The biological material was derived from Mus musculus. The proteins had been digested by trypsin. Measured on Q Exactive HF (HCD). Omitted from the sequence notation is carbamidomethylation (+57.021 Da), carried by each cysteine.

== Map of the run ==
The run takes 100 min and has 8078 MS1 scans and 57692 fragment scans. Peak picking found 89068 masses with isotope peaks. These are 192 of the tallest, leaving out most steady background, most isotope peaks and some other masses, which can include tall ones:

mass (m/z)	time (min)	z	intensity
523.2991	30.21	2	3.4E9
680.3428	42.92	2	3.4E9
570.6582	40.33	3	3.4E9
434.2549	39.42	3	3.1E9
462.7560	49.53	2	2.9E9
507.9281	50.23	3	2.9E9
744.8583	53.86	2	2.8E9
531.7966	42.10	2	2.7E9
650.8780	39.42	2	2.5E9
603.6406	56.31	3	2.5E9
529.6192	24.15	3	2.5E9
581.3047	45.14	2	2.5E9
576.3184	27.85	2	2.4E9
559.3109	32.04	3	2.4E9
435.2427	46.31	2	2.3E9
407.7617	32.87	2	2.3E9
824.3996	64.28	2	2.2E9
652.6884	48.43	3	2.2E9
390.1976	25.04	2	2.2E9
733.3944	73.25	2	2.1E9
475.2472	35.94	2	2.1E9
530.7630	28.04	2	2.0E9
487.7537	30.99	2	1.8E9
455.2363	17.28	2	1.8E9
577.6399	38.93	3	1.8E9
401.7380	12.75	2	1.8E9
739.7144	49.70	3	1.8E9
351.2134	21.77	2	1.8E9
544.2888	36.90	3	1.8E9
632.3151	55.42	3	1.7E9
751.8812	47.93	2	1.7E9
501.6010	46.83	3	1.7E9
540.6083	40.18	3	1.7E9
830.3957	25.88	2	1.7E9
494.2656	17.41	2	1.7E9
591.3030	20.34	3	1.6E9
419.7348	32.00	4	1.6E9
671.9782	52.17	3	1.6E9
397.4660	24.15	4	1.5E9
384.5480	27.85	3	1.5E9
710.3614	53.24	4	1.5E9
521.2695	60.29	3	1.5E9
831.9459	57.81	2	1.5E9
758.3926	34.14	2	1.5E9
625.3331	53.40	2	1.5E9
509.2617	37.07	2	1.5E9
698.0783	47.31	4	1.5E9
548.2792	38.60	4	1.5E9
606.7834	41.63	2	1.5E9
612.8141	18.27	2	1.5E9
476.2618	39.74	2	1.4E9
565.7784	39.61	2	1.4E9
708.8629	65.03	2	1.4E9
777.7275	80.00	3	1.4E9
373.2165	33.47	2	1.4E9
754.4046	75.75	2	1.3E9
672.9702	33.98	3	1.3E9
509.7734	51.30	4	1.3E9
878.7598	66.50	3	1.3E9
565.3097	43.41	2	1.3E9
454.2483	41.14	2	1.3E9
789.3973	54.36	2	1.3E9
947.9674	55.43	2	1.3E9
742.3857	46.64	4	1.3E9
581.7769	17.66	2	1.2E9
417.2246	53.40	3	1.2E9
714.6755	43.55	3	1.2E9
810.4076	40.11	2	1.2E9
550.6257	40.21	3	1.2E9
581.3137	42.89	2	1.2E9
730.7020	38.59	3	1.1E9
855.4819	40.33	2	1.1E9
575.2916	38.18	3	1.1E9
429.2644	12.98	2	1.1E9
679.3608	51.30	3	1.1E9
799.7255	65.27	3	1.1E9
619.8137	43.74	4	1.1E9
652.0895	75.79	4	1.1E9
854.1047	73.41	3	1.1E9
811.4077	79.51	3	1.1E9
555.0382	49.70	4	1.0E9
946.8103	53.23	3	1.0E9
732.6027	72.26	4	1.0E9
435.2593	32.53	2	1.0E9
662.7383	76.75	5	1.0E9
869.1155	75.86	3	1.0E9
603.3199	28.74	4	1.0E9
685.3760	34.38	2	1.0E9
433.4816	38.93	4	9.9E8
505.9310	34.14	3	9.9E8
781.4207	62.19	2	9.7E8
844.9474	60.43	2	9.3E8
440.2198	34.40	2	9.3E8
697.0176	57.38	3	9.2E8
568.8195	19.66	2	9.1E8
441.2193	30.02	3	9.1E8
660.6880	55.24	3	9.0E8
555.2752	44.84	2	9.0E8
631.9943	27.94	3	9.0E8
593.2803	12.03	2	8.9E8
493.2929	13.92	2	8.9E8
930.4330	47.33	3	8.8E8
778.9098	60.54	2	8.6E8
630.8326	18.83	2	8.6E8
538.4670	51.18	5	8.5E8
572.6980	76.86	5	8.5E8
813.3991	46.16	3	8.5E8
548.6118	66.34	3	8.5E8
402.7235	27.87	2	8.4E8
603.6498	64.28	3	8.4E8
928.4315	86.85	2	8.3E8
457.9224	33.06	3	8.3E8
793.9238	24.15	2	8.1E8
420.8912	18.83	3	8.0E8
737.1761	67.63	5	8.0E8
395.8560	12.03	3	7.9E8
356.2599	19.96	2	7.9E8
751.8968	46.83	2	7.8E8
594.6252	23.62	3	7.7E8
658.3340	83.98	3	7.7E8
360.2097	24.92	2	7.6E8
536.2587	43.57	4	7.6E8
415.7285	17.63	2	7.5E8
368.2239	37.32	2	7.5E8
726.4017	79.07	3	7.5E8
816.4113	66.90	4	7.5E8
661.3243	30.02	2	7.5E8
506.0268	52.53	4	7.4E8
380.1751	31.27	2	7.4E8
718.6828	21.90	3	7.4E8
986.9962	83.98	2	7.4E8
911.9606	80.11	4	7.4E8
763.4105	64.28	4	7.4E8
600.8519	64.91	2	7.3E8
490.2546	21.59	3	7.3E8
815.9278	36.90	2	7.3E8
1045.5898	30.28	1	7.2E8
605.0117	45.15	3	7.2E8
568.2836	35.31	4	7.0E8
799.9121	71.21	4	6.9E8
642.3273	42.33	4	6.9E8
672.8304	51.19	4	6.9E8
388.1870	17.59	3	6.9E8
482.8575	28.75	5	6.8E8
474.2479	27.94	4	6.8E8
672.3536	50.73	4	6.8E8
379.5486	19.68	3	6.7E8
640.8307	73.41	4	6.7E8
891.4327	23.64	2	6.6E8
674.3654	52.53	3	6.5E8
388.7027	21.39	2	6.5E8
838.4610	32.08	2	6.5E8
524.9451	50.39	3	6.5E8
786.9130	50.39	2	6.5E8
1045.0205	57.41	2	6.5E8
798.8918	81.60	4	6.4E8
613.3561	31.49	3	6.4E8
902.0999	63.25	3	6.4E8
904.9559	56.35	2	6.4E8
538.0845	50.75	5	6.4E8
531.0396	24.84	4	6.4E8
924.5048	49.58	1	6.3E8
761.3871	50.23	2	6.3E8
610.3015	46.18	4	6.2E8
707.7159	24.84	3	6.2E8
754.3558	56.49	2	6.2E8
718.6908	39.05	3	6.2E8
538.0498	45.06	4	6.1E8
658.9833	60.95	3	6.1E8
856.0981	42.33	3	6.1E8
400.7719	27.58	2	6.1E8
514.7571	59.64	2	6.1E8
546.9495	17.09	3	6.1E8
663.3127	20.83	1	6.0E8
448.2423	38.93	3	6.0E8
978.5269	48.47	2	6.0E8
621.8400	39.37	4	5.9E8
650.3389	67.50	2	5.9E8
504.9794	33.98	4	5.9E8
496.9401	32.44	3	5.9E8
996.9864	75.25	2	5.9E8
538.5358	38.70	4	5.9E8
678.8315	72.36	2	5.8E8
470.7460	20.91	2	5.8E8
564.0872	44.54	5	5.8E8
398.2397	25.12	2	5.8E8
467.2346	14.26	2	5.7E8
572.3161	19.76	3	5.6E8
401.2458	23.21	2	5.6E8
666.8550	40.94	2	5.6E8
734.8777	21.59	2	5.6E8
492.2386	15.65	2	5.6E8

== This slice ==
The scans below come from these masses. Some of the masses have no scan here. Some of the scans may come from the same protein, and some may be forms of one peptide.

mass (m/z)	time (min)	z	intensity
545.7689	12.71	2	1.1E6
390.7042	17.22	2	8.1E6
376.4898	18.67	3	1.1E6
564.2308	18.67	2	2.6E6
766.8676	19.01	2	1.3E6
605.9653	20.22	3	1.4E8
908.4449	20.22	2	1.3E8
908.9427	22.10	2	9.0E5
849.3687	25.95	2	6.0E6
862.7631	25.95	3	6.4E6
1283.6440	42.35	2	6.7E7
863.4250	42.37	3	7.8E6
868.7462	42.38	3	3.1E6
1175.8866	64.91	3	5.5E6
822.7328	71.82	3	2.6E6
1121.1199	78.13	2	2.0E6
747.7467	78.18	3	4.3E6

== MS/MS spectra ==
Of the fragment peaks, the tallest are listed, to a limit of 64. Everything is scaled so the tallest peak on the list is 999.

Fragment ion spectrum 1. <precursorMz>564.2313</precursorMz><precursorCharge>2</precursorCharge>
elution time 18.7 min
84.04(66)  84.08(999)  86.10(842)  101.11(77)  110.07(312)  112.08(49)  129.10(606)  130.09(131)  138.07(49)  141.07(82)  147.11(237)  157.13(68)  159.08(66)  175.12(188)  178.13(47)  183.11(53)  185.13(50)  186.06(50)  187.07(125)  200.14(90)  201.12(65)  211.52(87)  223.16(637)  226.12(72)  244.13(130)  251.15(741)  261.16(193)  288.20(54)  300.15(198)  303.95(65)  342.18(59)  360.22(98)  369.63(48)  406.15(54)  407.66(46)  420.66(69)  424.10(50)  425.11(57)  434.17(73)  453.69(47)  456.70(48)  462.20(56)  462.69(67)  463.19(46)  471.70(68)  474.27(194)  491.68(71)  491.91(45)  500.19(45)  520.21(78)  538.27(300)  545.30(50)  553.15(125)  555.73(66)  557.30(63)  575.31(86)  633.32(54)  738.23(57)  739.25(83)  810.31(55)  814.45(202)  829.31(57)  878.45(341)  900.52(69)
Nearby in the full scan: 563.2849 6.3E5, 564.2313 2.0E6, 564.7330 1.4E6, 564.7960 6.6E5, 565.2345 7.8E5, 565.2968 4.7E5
Proposed peptides: {"ADIAESQVNK with an iron(III) ion in place of three protons (+52.911 Da); the site is not settled": "90%"}
Protein: Myosin-4 (Myh4, Q5SX39) (or a close relative)
Explained peaks: immonium Q-NH3 at 84.04; immonium K-NH3 at 84.08; immonium L/I at 86.10; immonium K at 101.11; y1-H2O at 129.10; y1-NH3 at 130.09; y1 at 147.11; a2 at 159.08; b2 at 187.07; y2-NH3 at 244.13; y2 at 261.16; b3 at 300.15; internal-QVN at 342.18; y3 at 360.22; y8-H2O++ at 462.20; b5 at 553.15; y5-H2O at 557.30; y5 at 575.31; y6-H2O at 739.25

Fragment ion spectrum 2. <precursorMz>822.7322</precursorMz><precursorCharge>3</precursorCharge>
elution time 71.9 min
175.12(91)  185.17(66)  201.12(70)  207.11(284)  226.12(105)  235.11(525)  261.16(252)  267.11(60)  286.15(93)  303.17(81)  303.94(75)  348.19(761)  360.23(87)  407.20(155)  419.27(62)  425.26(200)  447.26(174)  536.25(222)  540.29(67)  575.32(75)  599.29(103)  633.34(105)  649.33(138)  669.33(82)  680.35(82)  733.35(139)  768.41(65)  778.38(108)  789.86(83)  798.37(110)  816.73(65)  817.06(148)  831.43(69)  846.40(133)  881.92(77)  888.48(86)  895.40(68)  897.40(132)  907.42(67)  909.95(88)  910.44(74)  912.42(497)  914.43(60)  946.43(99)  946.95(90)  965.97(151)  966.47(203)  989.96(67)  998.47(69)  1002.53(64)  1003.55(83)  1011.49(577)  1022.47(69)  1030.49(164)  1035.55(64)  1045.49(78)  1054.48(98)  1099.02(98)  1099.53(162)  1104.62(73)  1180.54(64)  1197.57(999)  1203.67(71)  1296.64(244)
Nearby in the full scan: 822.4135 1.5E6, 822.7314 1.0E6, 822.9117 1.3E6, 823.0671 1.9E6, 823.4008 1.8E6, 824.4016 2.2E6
Proposed peptides: {"[+27.9949]-IQHELEEAEERADIAESQVNK": "40%", "[+27.9949]-LQHELEEAEERADIAESQVNK": "40%"}
The I/L forms fit the peaks equally well.
Protein: Myosin-4 (Myh4, Q5SX39) (or a close relative)
Explained peaks for the leading candidate: y2 at 261.16; y3 at 360.23; b3 at 407.20; b4 at 536.25; y5 at 575.32; b5 at 649.33; y12++ at 680.35; b6 at 778.38; b13++ at 789.86; p-H2O+++ at 816.73; p-NH3+++ at 817.06; b14++ at 846.40; b15++ at 881.92; y8 at 888.48; b7 at 907.42; b16++ at 946.43; y17++ at 965.97; y17++ M+1 at 966.47; b17++ at 989.96; y18++ at 1030.49; y19++ at 1099.02; y19++ M+1 at 1099.53

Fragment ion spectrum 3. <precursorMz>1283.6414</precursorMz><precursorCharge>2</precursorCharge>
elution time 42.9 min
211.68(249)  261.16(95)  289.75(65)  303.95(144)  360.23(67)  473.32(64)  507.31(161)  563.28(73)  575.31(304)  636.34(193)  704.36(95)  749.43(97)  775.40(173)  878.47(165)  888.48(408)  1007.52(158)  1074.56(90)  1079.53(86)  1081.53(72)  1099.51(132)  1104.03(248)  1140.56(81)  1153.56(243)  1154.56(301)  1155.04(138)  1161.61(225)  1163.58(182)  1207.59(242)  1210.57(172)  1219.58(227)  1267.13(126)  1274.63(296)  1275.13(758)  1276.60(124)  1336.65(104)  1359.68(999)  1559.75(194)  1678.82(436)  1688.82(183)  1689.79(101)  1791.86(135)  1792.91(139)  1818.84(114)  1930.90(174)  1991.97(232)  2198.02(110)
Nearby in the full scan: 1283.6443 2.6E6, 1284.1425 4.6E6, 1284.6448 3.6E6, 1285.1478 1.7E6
Proposed peptides: {"KIQHELEEAEERADIAESQVNK": "50%", "KLQHELEEAEERADIAESQVNK": "50%"}
The I/L forms fit the peaks equally well.
Protein: Myosin-4 (Myh4, Q5SX39) (or a close relative)
Explained peaks for the leading candidate: y2 at 261.16; y3 at 360.23; b4 at 507.31; y5 at 575.31; b5 at 636.34; y6 at 704.36; b6 at 749.43; y7 at 775.40; b7 at 878.47; y8 at 888.48; b8 at 1007.52; y10 at 1074.56; b19++ at 1104.03; b20++ at 1153.56; y20-NH3++ at 1154.56; b10 at 1207.59; b21++ at 1210.57; y21++ at 1219.58; p-H2O++ at 1274.63; p-NH3++ at 1275.13; b11 at 1336.65; y12 at 1359.68; y14 at 1559.75; b14 at 1678.82; y15 at 1688.82; b15 at 1791.86; y17 at 1930.90; b17 at 1991.97

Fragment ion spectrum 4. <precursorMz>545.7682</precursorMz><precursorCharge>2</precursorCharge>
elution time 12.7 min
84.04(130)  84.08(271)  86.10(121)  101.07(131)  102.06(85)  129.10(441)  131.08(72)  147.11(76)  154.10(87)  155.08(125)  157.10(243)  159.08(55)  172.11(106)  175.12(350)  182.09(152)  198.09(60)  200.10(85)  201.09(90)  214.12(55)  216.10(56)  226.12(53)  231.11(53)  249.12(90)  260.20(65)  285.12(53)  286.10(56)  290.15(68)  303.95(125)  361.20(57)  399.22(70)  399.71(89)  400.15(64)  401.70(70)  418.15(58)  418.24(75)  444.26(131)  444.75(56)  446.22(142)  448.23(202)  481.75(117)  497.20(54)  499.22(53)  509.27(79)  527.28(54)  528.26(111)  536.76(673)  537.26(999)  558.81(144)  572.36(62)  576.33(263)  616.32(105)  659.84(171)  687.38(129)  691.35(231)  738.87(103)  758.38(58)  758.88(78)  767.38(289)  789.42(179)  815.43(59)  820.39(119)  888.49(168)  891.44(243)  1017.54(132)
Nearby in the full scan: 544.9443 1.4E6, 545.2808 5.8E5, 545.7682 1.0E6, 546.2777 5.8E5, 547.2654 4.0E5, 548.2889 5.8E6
Proposed peptides: {"QAAEDKSWR": "99%"}
Protein: Serine/threonine-protein phosphatase 2A 65 kDa regulatory subunit A alpha isoform (Ppp2r1a, Q76MZ3) (or a close relative)
Explained peaks: immonium E-H2O at 84.04; immonium K-NH3 at 84.08; a1 at 101.07; immonium E at 102.06; a2 at 172.11; y1 at 175.12; b2-H2O at 182.09; b2 at 200.10; internal-AE at 201.09; y2 at 361.20; y6-H2O++ at 401.70; y7++ at 446.22; y3 at 448.23; b5-H2O at 497.20; p-H2O++ at 536.76; p-NH3++ at 537.26; y4 at 576.33; y5 at 691.35; y6 at 820.39; y7 at 891.44
Further peaks fit a co-eluting peptide: VGGTSDVEVNEKKDR (3+), giving b2 at 157.10; b3 at 214.12; y2 at 290.15; y3 at 418.24; y6 at 789.42; y7 at 888.49; y8 at 1017.54

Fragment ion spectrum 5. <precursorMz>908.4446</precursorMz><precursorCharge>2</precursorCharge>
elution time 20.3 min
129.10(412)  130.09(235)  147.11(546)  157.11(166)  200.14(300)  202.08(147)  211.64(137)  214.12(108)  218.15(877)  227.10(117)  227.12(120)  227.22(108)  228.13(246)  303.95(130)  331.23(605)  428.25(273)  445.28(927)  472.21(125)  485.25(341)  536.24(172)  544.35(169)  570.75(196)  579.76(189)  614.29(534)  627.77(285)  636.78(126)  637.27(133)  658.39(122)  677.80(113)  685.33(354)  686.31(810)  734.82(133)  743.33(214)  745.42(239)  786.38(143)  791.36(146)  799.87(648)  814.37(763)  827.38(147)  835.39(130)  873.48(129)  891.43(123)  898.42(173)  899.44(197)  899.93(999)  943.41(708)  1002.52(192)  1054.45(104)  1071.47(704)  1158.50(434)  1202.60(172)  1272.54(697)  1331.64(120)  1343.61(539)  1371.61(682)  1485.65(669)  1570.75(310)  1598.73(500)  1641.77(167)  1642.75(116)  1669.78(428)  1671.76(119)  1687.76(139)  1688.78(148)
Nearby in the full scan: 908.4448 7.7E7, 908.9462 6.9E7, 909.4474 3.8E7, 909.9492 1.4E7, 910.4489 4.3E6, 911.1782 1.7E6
Proposed peptides: {"RQAEEAEEQSNVNLAK": "99%"}
Protein: Myosin-4 (Myh4, Q5SX39) (or a close relative)
Explained peaks: y1-H2O at 129.10; y1-NH3 at 130.09; y1 at 147.11; y2-H2O at 200.14; internal-SN at 202.08; internal-NV at 214.12; y2 at 218.15; internal-NL at 228.13; y3 at 331.23; y4-NH3 at 428.25; y4 at 445.28; b8++ at 472.21; b4 at 485.25; b9++ at 536.24; y5 at 544.35; b10-H2O++ at 570.75; b10++ at 579.76; b5 at 614.29; b11-H2O++ at 627.77; b11++ at 636.78; y6 at 658.39; b12-NH3++ at 677.80; b6 at 685.33; b12++ at 686.31; b13-NH3++ at 734.82; b13++ at 743.33; y7 at 745.42; a7 at 786.38; b14-NH3++ at 791.36; b14++ at 799.87; b7 at 814.37; b15++ at 835.39; y8 at 873.48; p-H2O++ at 899.44; p-NH3++ at 899.93; b8 at 943.41; y9 at 1002.52; b9-NH3 at 1054.45; b9 at 1071.47; b10 at 1158.50; y11 at 1202.60; b11 at 1272.54; y12 at 1331.64; a12 at 1343.61; b12 at 1371.61; b13 at 1485.65; a14 at 1570.75; b14 at 1598.73; y15-H2O at 1641.77; y15-NH3 at 1642.75; b15 at 1669.78

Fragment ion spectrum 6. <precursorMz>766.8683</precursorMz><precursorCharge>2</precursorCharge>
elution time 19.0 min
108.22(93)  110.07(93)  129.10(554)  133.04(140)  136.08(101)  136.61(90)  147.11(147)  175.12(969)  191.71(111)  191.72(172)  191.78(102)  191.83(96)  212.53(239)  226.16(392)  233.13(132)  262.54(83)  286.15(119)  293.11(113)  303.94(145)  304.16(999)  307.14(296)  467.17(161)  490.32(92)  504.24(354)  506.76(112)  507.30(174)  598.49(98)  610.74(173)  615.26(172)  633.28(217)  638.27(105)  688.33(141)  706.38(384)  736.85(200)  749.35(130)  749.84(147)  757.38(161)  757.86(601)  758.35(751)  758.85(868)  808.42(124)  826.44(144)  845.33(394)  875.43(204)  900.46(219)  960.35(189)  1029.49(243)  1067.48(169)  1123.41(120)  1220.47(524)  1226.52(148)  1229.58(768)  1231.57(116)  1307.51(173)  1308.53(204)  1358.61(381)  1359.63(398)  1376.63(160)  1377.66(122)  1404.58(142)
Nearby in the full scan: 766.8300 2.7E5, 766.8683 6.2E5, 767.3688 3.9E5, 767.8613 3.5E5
Proposed peptides: {"KIQHELEEAEER, carrying a sodium ion in place of a proton (+21.982 Da) at an undetermined site": "20%", "KLQHELEEAEER plus a sodium ion in place of a proton (+21.982 Da), site not determined": "20%"}
The I/L forms fit the peaks equally well.
Protein: Myosin-4 (Myh4, Q5SX39) (or a close relative), if the peptide is right
Explained peaks for the leading candidate: immonium H at 110.07; y1 at 175.12; y2-H2O at 286.15; y2 at 304.16; y4 at 504.24; b4 at 507.30; y5-H2O at 615.26; y5 at 633.28; p-H2O++ at 757.86; p-NH3++ at 758.35; p-NH3++ M+1 at 758.85; b7 at 900.46; b8 at 1029.49; b10 at 1229.58; b11 at 1358.61

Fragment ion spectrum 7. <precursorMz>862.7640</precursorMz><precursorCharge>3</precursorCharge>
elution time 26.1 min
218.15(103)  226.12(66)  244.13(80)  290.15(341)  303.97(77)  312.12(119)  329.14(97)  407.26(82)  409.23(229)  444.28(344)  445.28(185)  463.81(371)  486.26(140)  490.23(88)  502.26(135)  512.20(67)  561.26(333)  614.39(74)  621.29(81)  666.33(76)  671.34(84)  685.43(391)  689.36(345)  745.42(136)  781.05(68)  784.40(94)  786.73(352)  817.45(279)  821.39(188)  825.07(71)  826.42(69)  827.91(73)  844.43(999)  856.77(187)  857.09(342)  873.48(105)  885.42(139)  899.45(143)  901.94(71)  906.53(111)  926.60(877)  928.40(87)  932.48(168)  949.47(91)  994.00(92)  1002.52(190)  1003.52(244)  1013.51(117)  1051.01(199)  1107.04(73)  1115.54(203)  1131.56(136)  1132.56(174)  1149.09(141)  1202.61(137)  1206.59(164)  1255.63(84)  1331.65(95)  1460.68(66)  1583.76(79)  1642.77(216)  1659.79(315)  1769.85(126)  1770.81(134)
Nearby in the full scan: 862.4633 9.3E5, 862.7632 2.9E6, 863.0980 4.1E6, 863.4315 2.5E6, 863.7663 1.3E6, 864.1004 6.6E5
Proposed peptides: {"SSSNWVGKGFAAVYEAICGGEIRK": "60%"}
Protein: Tolloid-like protein 1 (Tll1, Q62381), if the peptide is right
Explained peaks: internal-FAA at 290.15; y9++ at 502.26; b11++ at 561.26; y8 at 932.48; y9 at 1003.52; y10-NH3 at 1115.54; y10 at 1132.56; y22++ at 1206.59

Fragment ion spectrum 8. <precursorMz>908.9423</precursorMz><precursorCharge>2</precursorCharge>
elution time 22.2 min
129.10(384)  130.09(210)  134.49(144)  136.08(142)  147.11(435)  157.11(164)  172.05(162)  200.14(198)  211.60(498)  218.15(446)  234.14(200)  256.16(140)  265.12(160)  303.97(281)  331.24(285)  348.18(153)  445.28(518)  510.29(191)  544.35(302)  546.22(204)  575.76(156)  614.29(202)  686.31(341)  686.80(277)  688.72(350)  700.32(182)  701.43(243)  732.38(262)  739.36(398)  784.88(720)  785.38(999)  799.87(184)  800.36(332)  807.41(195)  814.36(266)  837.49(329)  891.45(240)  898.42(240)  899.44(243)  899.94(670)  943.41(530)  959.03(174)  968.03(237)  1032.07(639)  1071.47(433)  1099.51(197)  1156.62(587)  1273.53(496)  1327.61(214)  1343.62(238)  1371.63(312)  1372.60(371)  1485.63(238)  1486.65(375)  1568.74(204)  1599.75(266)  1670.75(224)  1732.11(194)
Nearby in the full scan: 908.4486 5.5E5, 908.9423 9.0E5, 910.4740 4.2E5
Compared with scan 5, this peptide measures about 1.00 Da heavier. Shared peaks include scan 5's b7, b8, b9, y1, y2, y3, y4 and y5. Moved by the same mass, divided by the ion's charge: scan 5's b11 to 1273.53, b12 to 1372.60, b12++ to 686.80, b13 to 1486.65, b14 to 1599.75.
Proposed peptides: {"RQAEEAEEQSN[+0.9840]VNLAK": "98%"}
Protein: Myosin-4 (Myh4, Q5SX39) (or a close relative)
Explained peaks: y1-H2O at 129.10; y1-NH3 at 130.09; y1 at 147.11; y2-H2O at 200.14; y2 at 218.15; y3 at 331.24; y4 at 445.28; y5 at 544.35; b5 at 614.29; b12++ at 686.80; b14++ at 800.36; b7 at 814.36; p-H2O++ at 899.94; b8 at 943.41; b9 at 1071.47; b11 at 1273.53; b12 at 1372.60; b13 at 1486.65; b14 at 1599.75; b15 at 1670.75

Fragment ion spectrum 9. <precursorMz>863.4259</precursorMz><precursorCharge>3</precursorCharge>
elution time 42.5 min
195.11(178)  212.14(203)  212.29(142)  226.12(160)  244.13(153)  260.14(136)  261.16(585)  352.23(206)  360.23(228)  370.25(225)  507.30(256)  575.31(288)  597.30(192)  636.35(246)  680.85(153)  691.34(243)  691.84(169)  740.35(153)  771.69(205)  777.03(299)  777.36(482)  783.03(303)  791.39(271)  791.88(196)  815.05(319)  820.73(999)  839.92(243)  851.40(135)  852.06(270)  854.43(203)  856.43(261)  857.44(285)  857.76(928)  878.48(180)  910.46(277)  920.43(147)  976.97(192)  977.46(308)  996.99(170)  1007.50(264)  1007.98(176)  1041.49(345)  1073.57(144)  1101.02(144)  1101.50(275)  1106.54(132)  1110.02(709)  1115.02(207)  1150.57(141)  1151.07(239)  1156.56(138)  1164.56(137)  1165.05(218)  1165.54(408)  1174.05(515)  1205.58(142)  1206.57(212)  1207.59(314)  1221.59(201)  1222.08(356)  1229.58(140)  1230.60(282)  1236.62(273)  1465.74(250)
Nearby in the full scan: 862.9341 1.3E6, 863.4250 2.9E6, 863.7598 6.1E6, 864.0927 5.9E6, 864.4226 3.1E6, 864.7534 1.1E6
Proposed peptides: unassigned

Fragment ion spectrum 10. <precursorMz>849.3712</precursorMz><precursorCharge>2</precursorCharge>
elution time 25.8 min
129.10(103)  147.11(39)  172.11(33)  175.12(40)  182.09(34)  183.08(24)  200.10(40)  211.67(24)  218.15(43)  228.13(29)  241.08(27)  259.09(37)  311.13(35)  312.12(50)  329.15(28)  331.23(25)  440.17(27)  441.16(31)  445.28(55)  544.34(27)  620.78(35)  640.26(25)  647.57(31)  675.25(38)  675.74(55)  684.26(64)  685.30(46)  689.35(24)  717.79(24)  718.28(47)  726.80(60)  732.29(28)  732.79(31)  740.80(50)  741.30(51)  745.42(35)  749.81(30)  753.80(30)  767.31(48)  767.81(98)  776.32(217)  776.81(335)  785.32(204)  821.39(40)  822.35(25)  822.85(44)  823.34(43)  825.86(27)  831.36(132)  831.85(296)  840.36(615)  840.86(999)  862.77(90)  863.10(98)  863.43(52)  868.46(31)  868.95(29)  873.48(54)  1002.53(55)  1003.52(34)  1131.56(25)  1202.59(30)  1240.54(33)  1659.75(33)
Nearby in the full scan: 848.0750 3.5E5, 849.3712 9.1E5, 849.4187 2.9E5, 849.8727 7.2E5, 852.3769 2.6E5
Proposed peptides: unknown

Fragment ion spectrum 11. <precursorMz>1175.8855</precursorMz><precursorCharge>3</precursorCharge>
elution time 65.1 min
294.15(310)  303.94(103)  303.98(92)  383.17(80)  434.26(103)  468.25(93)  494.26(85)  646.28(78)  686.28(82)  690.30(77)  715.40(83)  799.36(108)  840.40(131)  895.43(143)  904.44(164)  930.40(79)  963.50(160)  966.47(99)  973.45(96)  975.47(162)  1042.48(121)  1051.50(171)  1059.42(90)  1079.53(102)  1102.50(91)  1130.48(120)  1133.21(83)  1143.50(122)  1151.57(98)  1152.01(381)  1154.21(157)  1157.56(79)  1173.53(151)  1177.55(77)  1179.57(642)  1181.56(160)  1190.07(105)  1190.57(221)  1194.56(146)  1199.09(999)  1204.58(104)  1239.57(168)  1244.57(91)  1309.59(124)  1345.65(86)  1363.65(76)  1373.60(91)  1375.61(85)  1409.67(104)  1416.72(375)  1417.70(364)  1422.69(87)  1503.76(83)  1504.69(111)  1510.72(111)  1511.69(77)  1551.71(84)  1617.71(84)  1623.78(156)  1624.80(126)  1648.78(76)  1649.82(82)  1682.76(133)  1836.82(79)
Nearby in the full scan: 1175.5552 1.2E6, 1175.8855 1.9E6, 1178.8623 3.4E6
Proposed peptides: {"M[+15.9949]NEWAPRAPPEFVRDVMGSSAGAGSGEFHVYR selected as M+2": "20%", "M[+15.9949]N[+0.9840]EWAPRAPPEFVRDVMGSSAGAGSGEFHVYR selected as M+1": "15%", "MNEWAPRAPPEFVRDVM[+15.9949]GSSAGAGSGEFHVYR selected as M+2": "15%", "DLKCGSHTCSQVCHPQPCQPCPRLPHLVR selected as M+1": "15%"}
Protein: PRKR-interacting protein 1 (Prkrip1, Q9CWV6), if the peptide is right
Explained peaks for the leading candidate: b14-H2O++ at 840.40; y9 at 1051.50; y11 at 1179.57

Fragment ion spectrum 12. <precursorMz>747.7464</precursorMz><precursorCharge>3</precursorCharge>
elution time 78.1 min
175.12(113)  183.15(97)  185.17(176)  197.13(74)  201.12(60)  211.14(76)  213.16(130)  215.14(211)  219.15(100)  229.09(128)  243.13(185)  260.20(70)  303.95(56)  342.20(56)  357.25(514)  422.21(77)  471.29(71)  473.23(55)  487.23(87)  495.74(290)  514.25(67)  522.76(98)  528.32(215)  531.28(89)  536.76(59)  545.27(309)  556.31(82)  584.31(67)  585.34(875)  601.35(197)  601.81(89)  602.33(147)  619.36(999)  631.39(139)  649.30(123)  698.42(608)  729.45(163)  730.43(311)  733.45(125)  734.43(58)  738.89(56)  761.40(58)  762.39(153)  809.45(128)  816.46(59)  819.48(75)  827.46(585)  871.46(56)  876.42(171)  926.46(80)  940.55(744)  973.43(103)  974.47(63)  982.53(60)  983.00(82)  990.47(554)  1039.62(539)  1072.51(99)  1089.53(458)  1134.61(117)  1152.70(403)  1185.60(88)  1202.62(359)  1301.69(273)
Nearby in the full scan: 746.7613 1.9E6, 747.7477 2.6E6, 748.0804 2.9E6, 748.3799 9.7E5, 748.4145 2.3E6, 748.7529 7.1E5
Proposed peptides: {"KSDFNGLNNVLVIELGGNPLK": "99%"}
Protein: Decorin (Dcn, P28654)
Explained peaks: internal-PL-CO at 183.15; internal-VL-CO at 185.17; internal-PL at 211.14; internal-VL at 213.16; internal-IE-CO at 215.14; internal-NN at 229.09; internal-IE at 243.13; y2 at 260.20; internal-VIE at 342.20; y3 at 357.25; y4 at 471.29; b9-NH3++ at 487.23; b9++ at 495.74; y5 at 528.32; b10-NH3++ at 536.76; b10++ at 545.27; y6 at 585.34; b11++ at 601.81; b6 at 649.30; y7 at 698.42; b7 at 762.39; y8-H2O at 809.45; y8 at 827.46; b8 at 876.42; y9 at 940.55; b19-NH3++ at 983.00; b9 at 990.47; y10 at 1039.62; b10-NH3 at 1072.51; b10 at 1089.53; y11 at 1152.70; b11-NH3 at 1185.60; b11 at 1202.62; b12 at 1301.69

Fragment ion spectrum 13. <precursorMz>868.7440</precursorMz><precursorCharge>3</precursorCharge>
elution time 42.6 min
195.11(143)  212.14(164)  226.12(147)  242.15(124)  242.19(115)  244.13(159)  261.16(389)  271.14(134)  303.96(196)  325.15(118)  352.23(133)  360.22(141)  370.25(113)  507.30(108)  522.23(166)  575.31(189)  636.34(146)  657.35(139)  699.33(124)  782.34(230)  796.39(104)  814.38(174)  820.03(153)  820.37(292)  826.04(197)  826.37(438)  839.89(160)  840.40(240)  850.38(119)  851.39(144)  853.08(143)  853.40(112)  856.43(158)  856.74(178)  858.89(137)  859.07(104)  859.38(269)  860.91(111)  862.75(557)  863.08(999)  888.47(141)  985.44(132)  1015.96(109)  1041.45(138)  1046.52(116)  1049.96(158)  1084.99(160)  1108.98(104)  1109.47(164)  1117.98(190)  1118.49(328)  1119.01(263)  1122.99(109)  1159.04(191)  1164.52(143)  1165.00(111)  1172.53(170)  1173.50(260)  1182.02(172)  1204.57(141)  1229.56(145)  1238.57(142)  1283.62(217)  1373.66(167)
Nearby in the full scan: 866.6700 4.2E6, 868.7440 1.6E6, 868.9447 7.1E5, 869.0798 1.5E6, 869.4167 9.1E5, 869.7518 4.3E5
Proposed peptides: no reliable match

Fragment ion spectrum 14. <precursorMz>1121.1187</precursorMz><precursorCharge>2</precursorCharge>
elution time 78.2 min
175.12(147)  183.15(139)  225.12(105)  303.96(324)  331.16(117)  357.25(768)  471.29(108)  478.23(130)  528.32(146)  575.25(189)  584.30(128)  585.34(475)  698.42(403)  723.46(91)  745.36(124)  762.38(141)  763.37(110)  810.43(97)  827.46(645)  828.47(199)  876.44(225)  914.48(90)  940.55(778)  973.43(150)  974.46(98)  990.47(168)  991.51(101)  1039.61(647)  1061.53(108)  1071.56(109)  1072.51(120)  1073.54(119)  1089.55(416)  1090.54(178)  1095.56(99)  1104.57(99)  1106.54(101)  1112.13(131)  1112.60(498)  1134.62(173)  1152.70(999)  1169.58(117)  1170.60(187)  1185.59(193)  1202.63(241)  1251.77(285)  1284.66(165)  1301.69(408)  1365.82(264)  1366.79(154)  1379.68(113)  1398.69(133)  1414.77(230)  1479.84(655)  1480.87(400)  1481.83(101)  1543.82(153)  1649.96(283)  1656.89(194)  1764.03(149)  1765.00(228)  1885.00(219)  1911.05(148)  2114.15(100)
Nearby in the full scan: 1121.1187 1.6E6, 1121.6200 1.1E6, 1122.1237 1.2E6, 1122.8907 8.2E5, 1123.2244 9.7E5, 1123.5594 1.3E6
Same neutral mass as scan 12, at another charge and at about the same time. Shared peaks include scan 12's y4, y5, y6, y7, y8, y9, y10 and y11.
Proposed peptides: {"KSDFNGLNNVLVIELGGNPLK": "99%"}
Protein: Decorin (Dcn, P28654)
Explained peaks: b3 at 331.16; y3 at 357.25; y4 at 471.29; b4 at 478.23; y5 at 528.32; b5-NH3 at 575.25; y6 at 585.34; y7 at 698.42; b7-NH3 at 745.36; b7 at 762.38; y8-NH3 at 810.43; y8 at 827.46; y9 at 940.55; b9-NH3 at 973.43; b9 at 990.47; b19++ at 991.51; y10 at 1039.61; b10-NH3 at 1072.51; b10 at 1089.55; p-H2O++ at 1112.13; p-NH3++ at 1112.60; y11 at 1152.70; b11-NH3 at 1185.59; b11 at 1202.63; y12 at 1251.77; b12-NH3 at 1284.66; b12 at 1301.69; y13 at 1365.82; b13 at 1414.77; y14 at 1479.84; b14 at 1543.82; y16 at 1649.96; b15 at 1656.89; y17 at 1764.03; b18 at 1885.00; y18 at 1911.05

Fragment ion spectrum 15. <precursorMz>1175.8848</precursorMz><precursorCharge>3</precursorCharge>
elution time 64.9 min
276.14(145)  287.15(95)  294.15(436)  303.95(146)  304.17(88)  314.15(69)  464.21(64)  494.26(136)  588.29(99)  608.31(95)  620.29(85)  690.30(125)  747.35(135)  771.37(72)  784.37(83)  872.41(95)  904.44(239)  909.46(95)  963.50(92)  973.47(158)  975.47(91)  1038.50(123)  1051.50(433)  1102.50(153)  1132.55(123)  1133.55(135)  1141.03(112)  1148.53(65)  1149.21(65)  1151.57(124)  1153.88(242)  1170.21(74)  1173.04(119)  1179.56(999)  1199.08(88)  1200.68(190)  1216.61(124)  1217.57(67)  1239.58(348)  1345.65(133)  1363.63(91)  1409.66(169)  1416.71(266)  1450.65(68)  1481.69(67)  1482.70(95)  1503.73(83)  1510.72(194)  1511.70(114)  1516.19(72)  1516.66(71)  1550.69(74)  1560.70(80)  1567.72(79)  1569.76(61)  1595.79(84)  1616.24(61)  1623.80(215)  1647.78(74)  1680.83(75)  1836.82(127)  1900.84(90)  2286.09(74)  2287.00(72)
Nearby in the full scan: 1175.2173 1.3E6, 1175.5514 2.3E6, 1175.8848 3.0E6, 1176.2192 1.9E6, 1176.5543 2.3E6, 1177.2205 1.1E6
Proposed peptides: {"M[+15.9949]NEWAPRAPPEFVRDVMGSSAGAGSGEFHVYR selected as M+2": "35%", "MNEWAPRAPPEFVRDVM[+15.9949]GSSAGAGSGEFHVYR selected as M+2": "10%", "MNEW[+15.9949]APRAPPEFVRDVMGSSAGAGSGEFHVYR selected as M+2": "5%"}
Too few site-determining ions to place the modification firmly.
Protein: PRKR-interacting protein 1 (Prkrip1, Q9CWV6), if the peptide is right
Explained peaks for the leading candidate: b13++ at 771.37; y9 at 1051.50; p-CH4SO+++ at 1153.88; y11 at 1179.56; y15 at 1481.69; y15 M+1 at 1482.70

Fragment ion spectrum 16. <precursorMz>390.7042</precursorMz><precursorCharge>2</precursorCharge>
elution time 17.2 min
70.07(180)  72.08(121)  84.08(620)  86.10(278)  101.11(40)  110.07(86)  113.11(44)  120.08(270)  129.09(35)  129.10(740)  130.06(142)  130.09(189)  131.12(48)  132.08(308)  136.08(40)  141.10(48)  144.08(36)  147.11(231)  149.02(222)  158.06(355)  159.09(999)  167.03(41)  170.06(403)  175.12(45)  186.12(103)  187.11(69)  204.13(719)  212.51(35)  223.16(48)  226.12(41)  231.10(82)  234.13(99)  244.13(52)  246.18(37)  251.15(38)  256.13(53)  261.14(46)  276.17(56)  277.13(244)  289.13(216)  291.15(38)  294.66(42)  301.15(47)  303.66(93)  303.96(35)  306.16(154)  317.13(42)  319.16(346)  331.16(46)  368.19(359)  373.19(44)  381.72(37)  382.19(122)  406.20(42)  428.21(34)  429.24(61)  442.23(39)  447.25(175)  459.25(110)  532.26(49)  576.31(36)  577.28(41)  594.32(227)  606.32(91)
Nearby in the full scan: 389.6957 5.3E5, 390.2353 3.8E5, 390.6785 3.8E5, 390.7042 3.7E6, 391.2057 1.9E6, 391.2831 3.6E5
Proposed peptides: {"WFGVSGK": "98%"}
Protein: F-box and WD-40 domain protein 13 (Fbxw13, Q8BI57)
Explained peaks: immonium V at 72.08; immonium K-NH3 at 84.08; immonium K at 101.11; immonium F at 120.08; y1-H2O at 129.10; y1-NH3 at 130.09; y1 at 147.11; immonium W at 159.09; y2-H2O at 186.12; y2-NH3 at 187.11; y2 at 204.13; internal-GVS-H2O at 226.12; internal-GVS at 244.13; internal-GVSG at 301.15; a2 at 306.16; p-NH3++ at 382.19; y5-H2O at 429.24; y5 at 447.25; y6-H2O at 576.31; b5 at 577.28; y6 at 594.32

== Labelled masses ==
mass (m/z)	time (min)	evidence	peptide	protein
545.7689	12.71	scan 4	QAAEDKSWR	Ppp2r1a (or a close relative)
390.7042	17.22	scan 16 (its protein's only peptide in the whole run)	WFGVSGK	Fbxw13 (rests on one peptide)
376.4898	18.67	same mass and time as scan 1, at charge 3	ADIAESQVNK plus an iron(III) ion in place of three protons (+52.911 Da), site not determined	Myh4 (or a close relative)
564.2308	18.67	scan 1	ADIAESQVNK plus an iron(III) ion in place of three protons (+52.911 Da), site not determined	Myh4 (or a close relative)
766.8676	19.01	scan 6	KIQHELEEAEER with a sodium ion in place of a proton (+21.982 Da); the site is not settled (only a guess)	Myh4 (or a close relative), if the peptide is right
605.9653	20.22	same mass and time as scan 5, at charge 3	RQAEEAEEQSNVNLAK	Myh4 (or a close relative)
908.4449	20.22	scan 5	RQAEEAEEQSNVNLAK	Myh4 (or a close relative)
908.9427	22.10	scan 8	RQAEEAEEQSN[+0.9840]VNLAK	Myh4 (or a close relative)
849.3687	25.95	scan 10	unlabelled	-
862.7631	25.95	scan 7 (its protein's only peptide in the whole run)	SSSNWVGKGFAAVYEAICGGEIRK (uncertain)	Tll1, if the peptide is right (rests on one peptide)
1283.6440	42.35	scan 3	KIQHELEEAEERADIAESQVNK (I or L uncertain)	Myh4 (or a close relative)
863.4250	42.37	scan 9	unlabelled	-
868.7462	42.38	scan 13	unlabelled	-
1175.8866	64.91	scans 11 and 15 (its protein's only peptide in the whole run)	M[+15.9949]NEWAPRAPPEFVRDVMGSSAGAGSGEFHVYR selected as M+2 (only a guess)	Prkrip1, if the peptide is right (rests on one peptide)
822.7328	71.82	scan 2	[+27.9949]-IQHELEEAEERADIAESQVNK (I or L uncertain)	Myh4 (or a close relative)
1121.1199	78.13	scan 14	KSDFNGLNNVLVIELGGNPLK	Dcn
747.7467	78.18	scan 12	KSDFNGLNNVLVIELGGNPLK	Dcn

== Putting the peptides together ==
- Scans 1, 2, 3, 5 and 8: 4 peptides of Myosin-4 (Myh4, Q5SX39). These scans cover residues 1884-1899 and 1902-1923 of its 1939 residues. Each could also come from a close relative. Scan 6 may belong here too.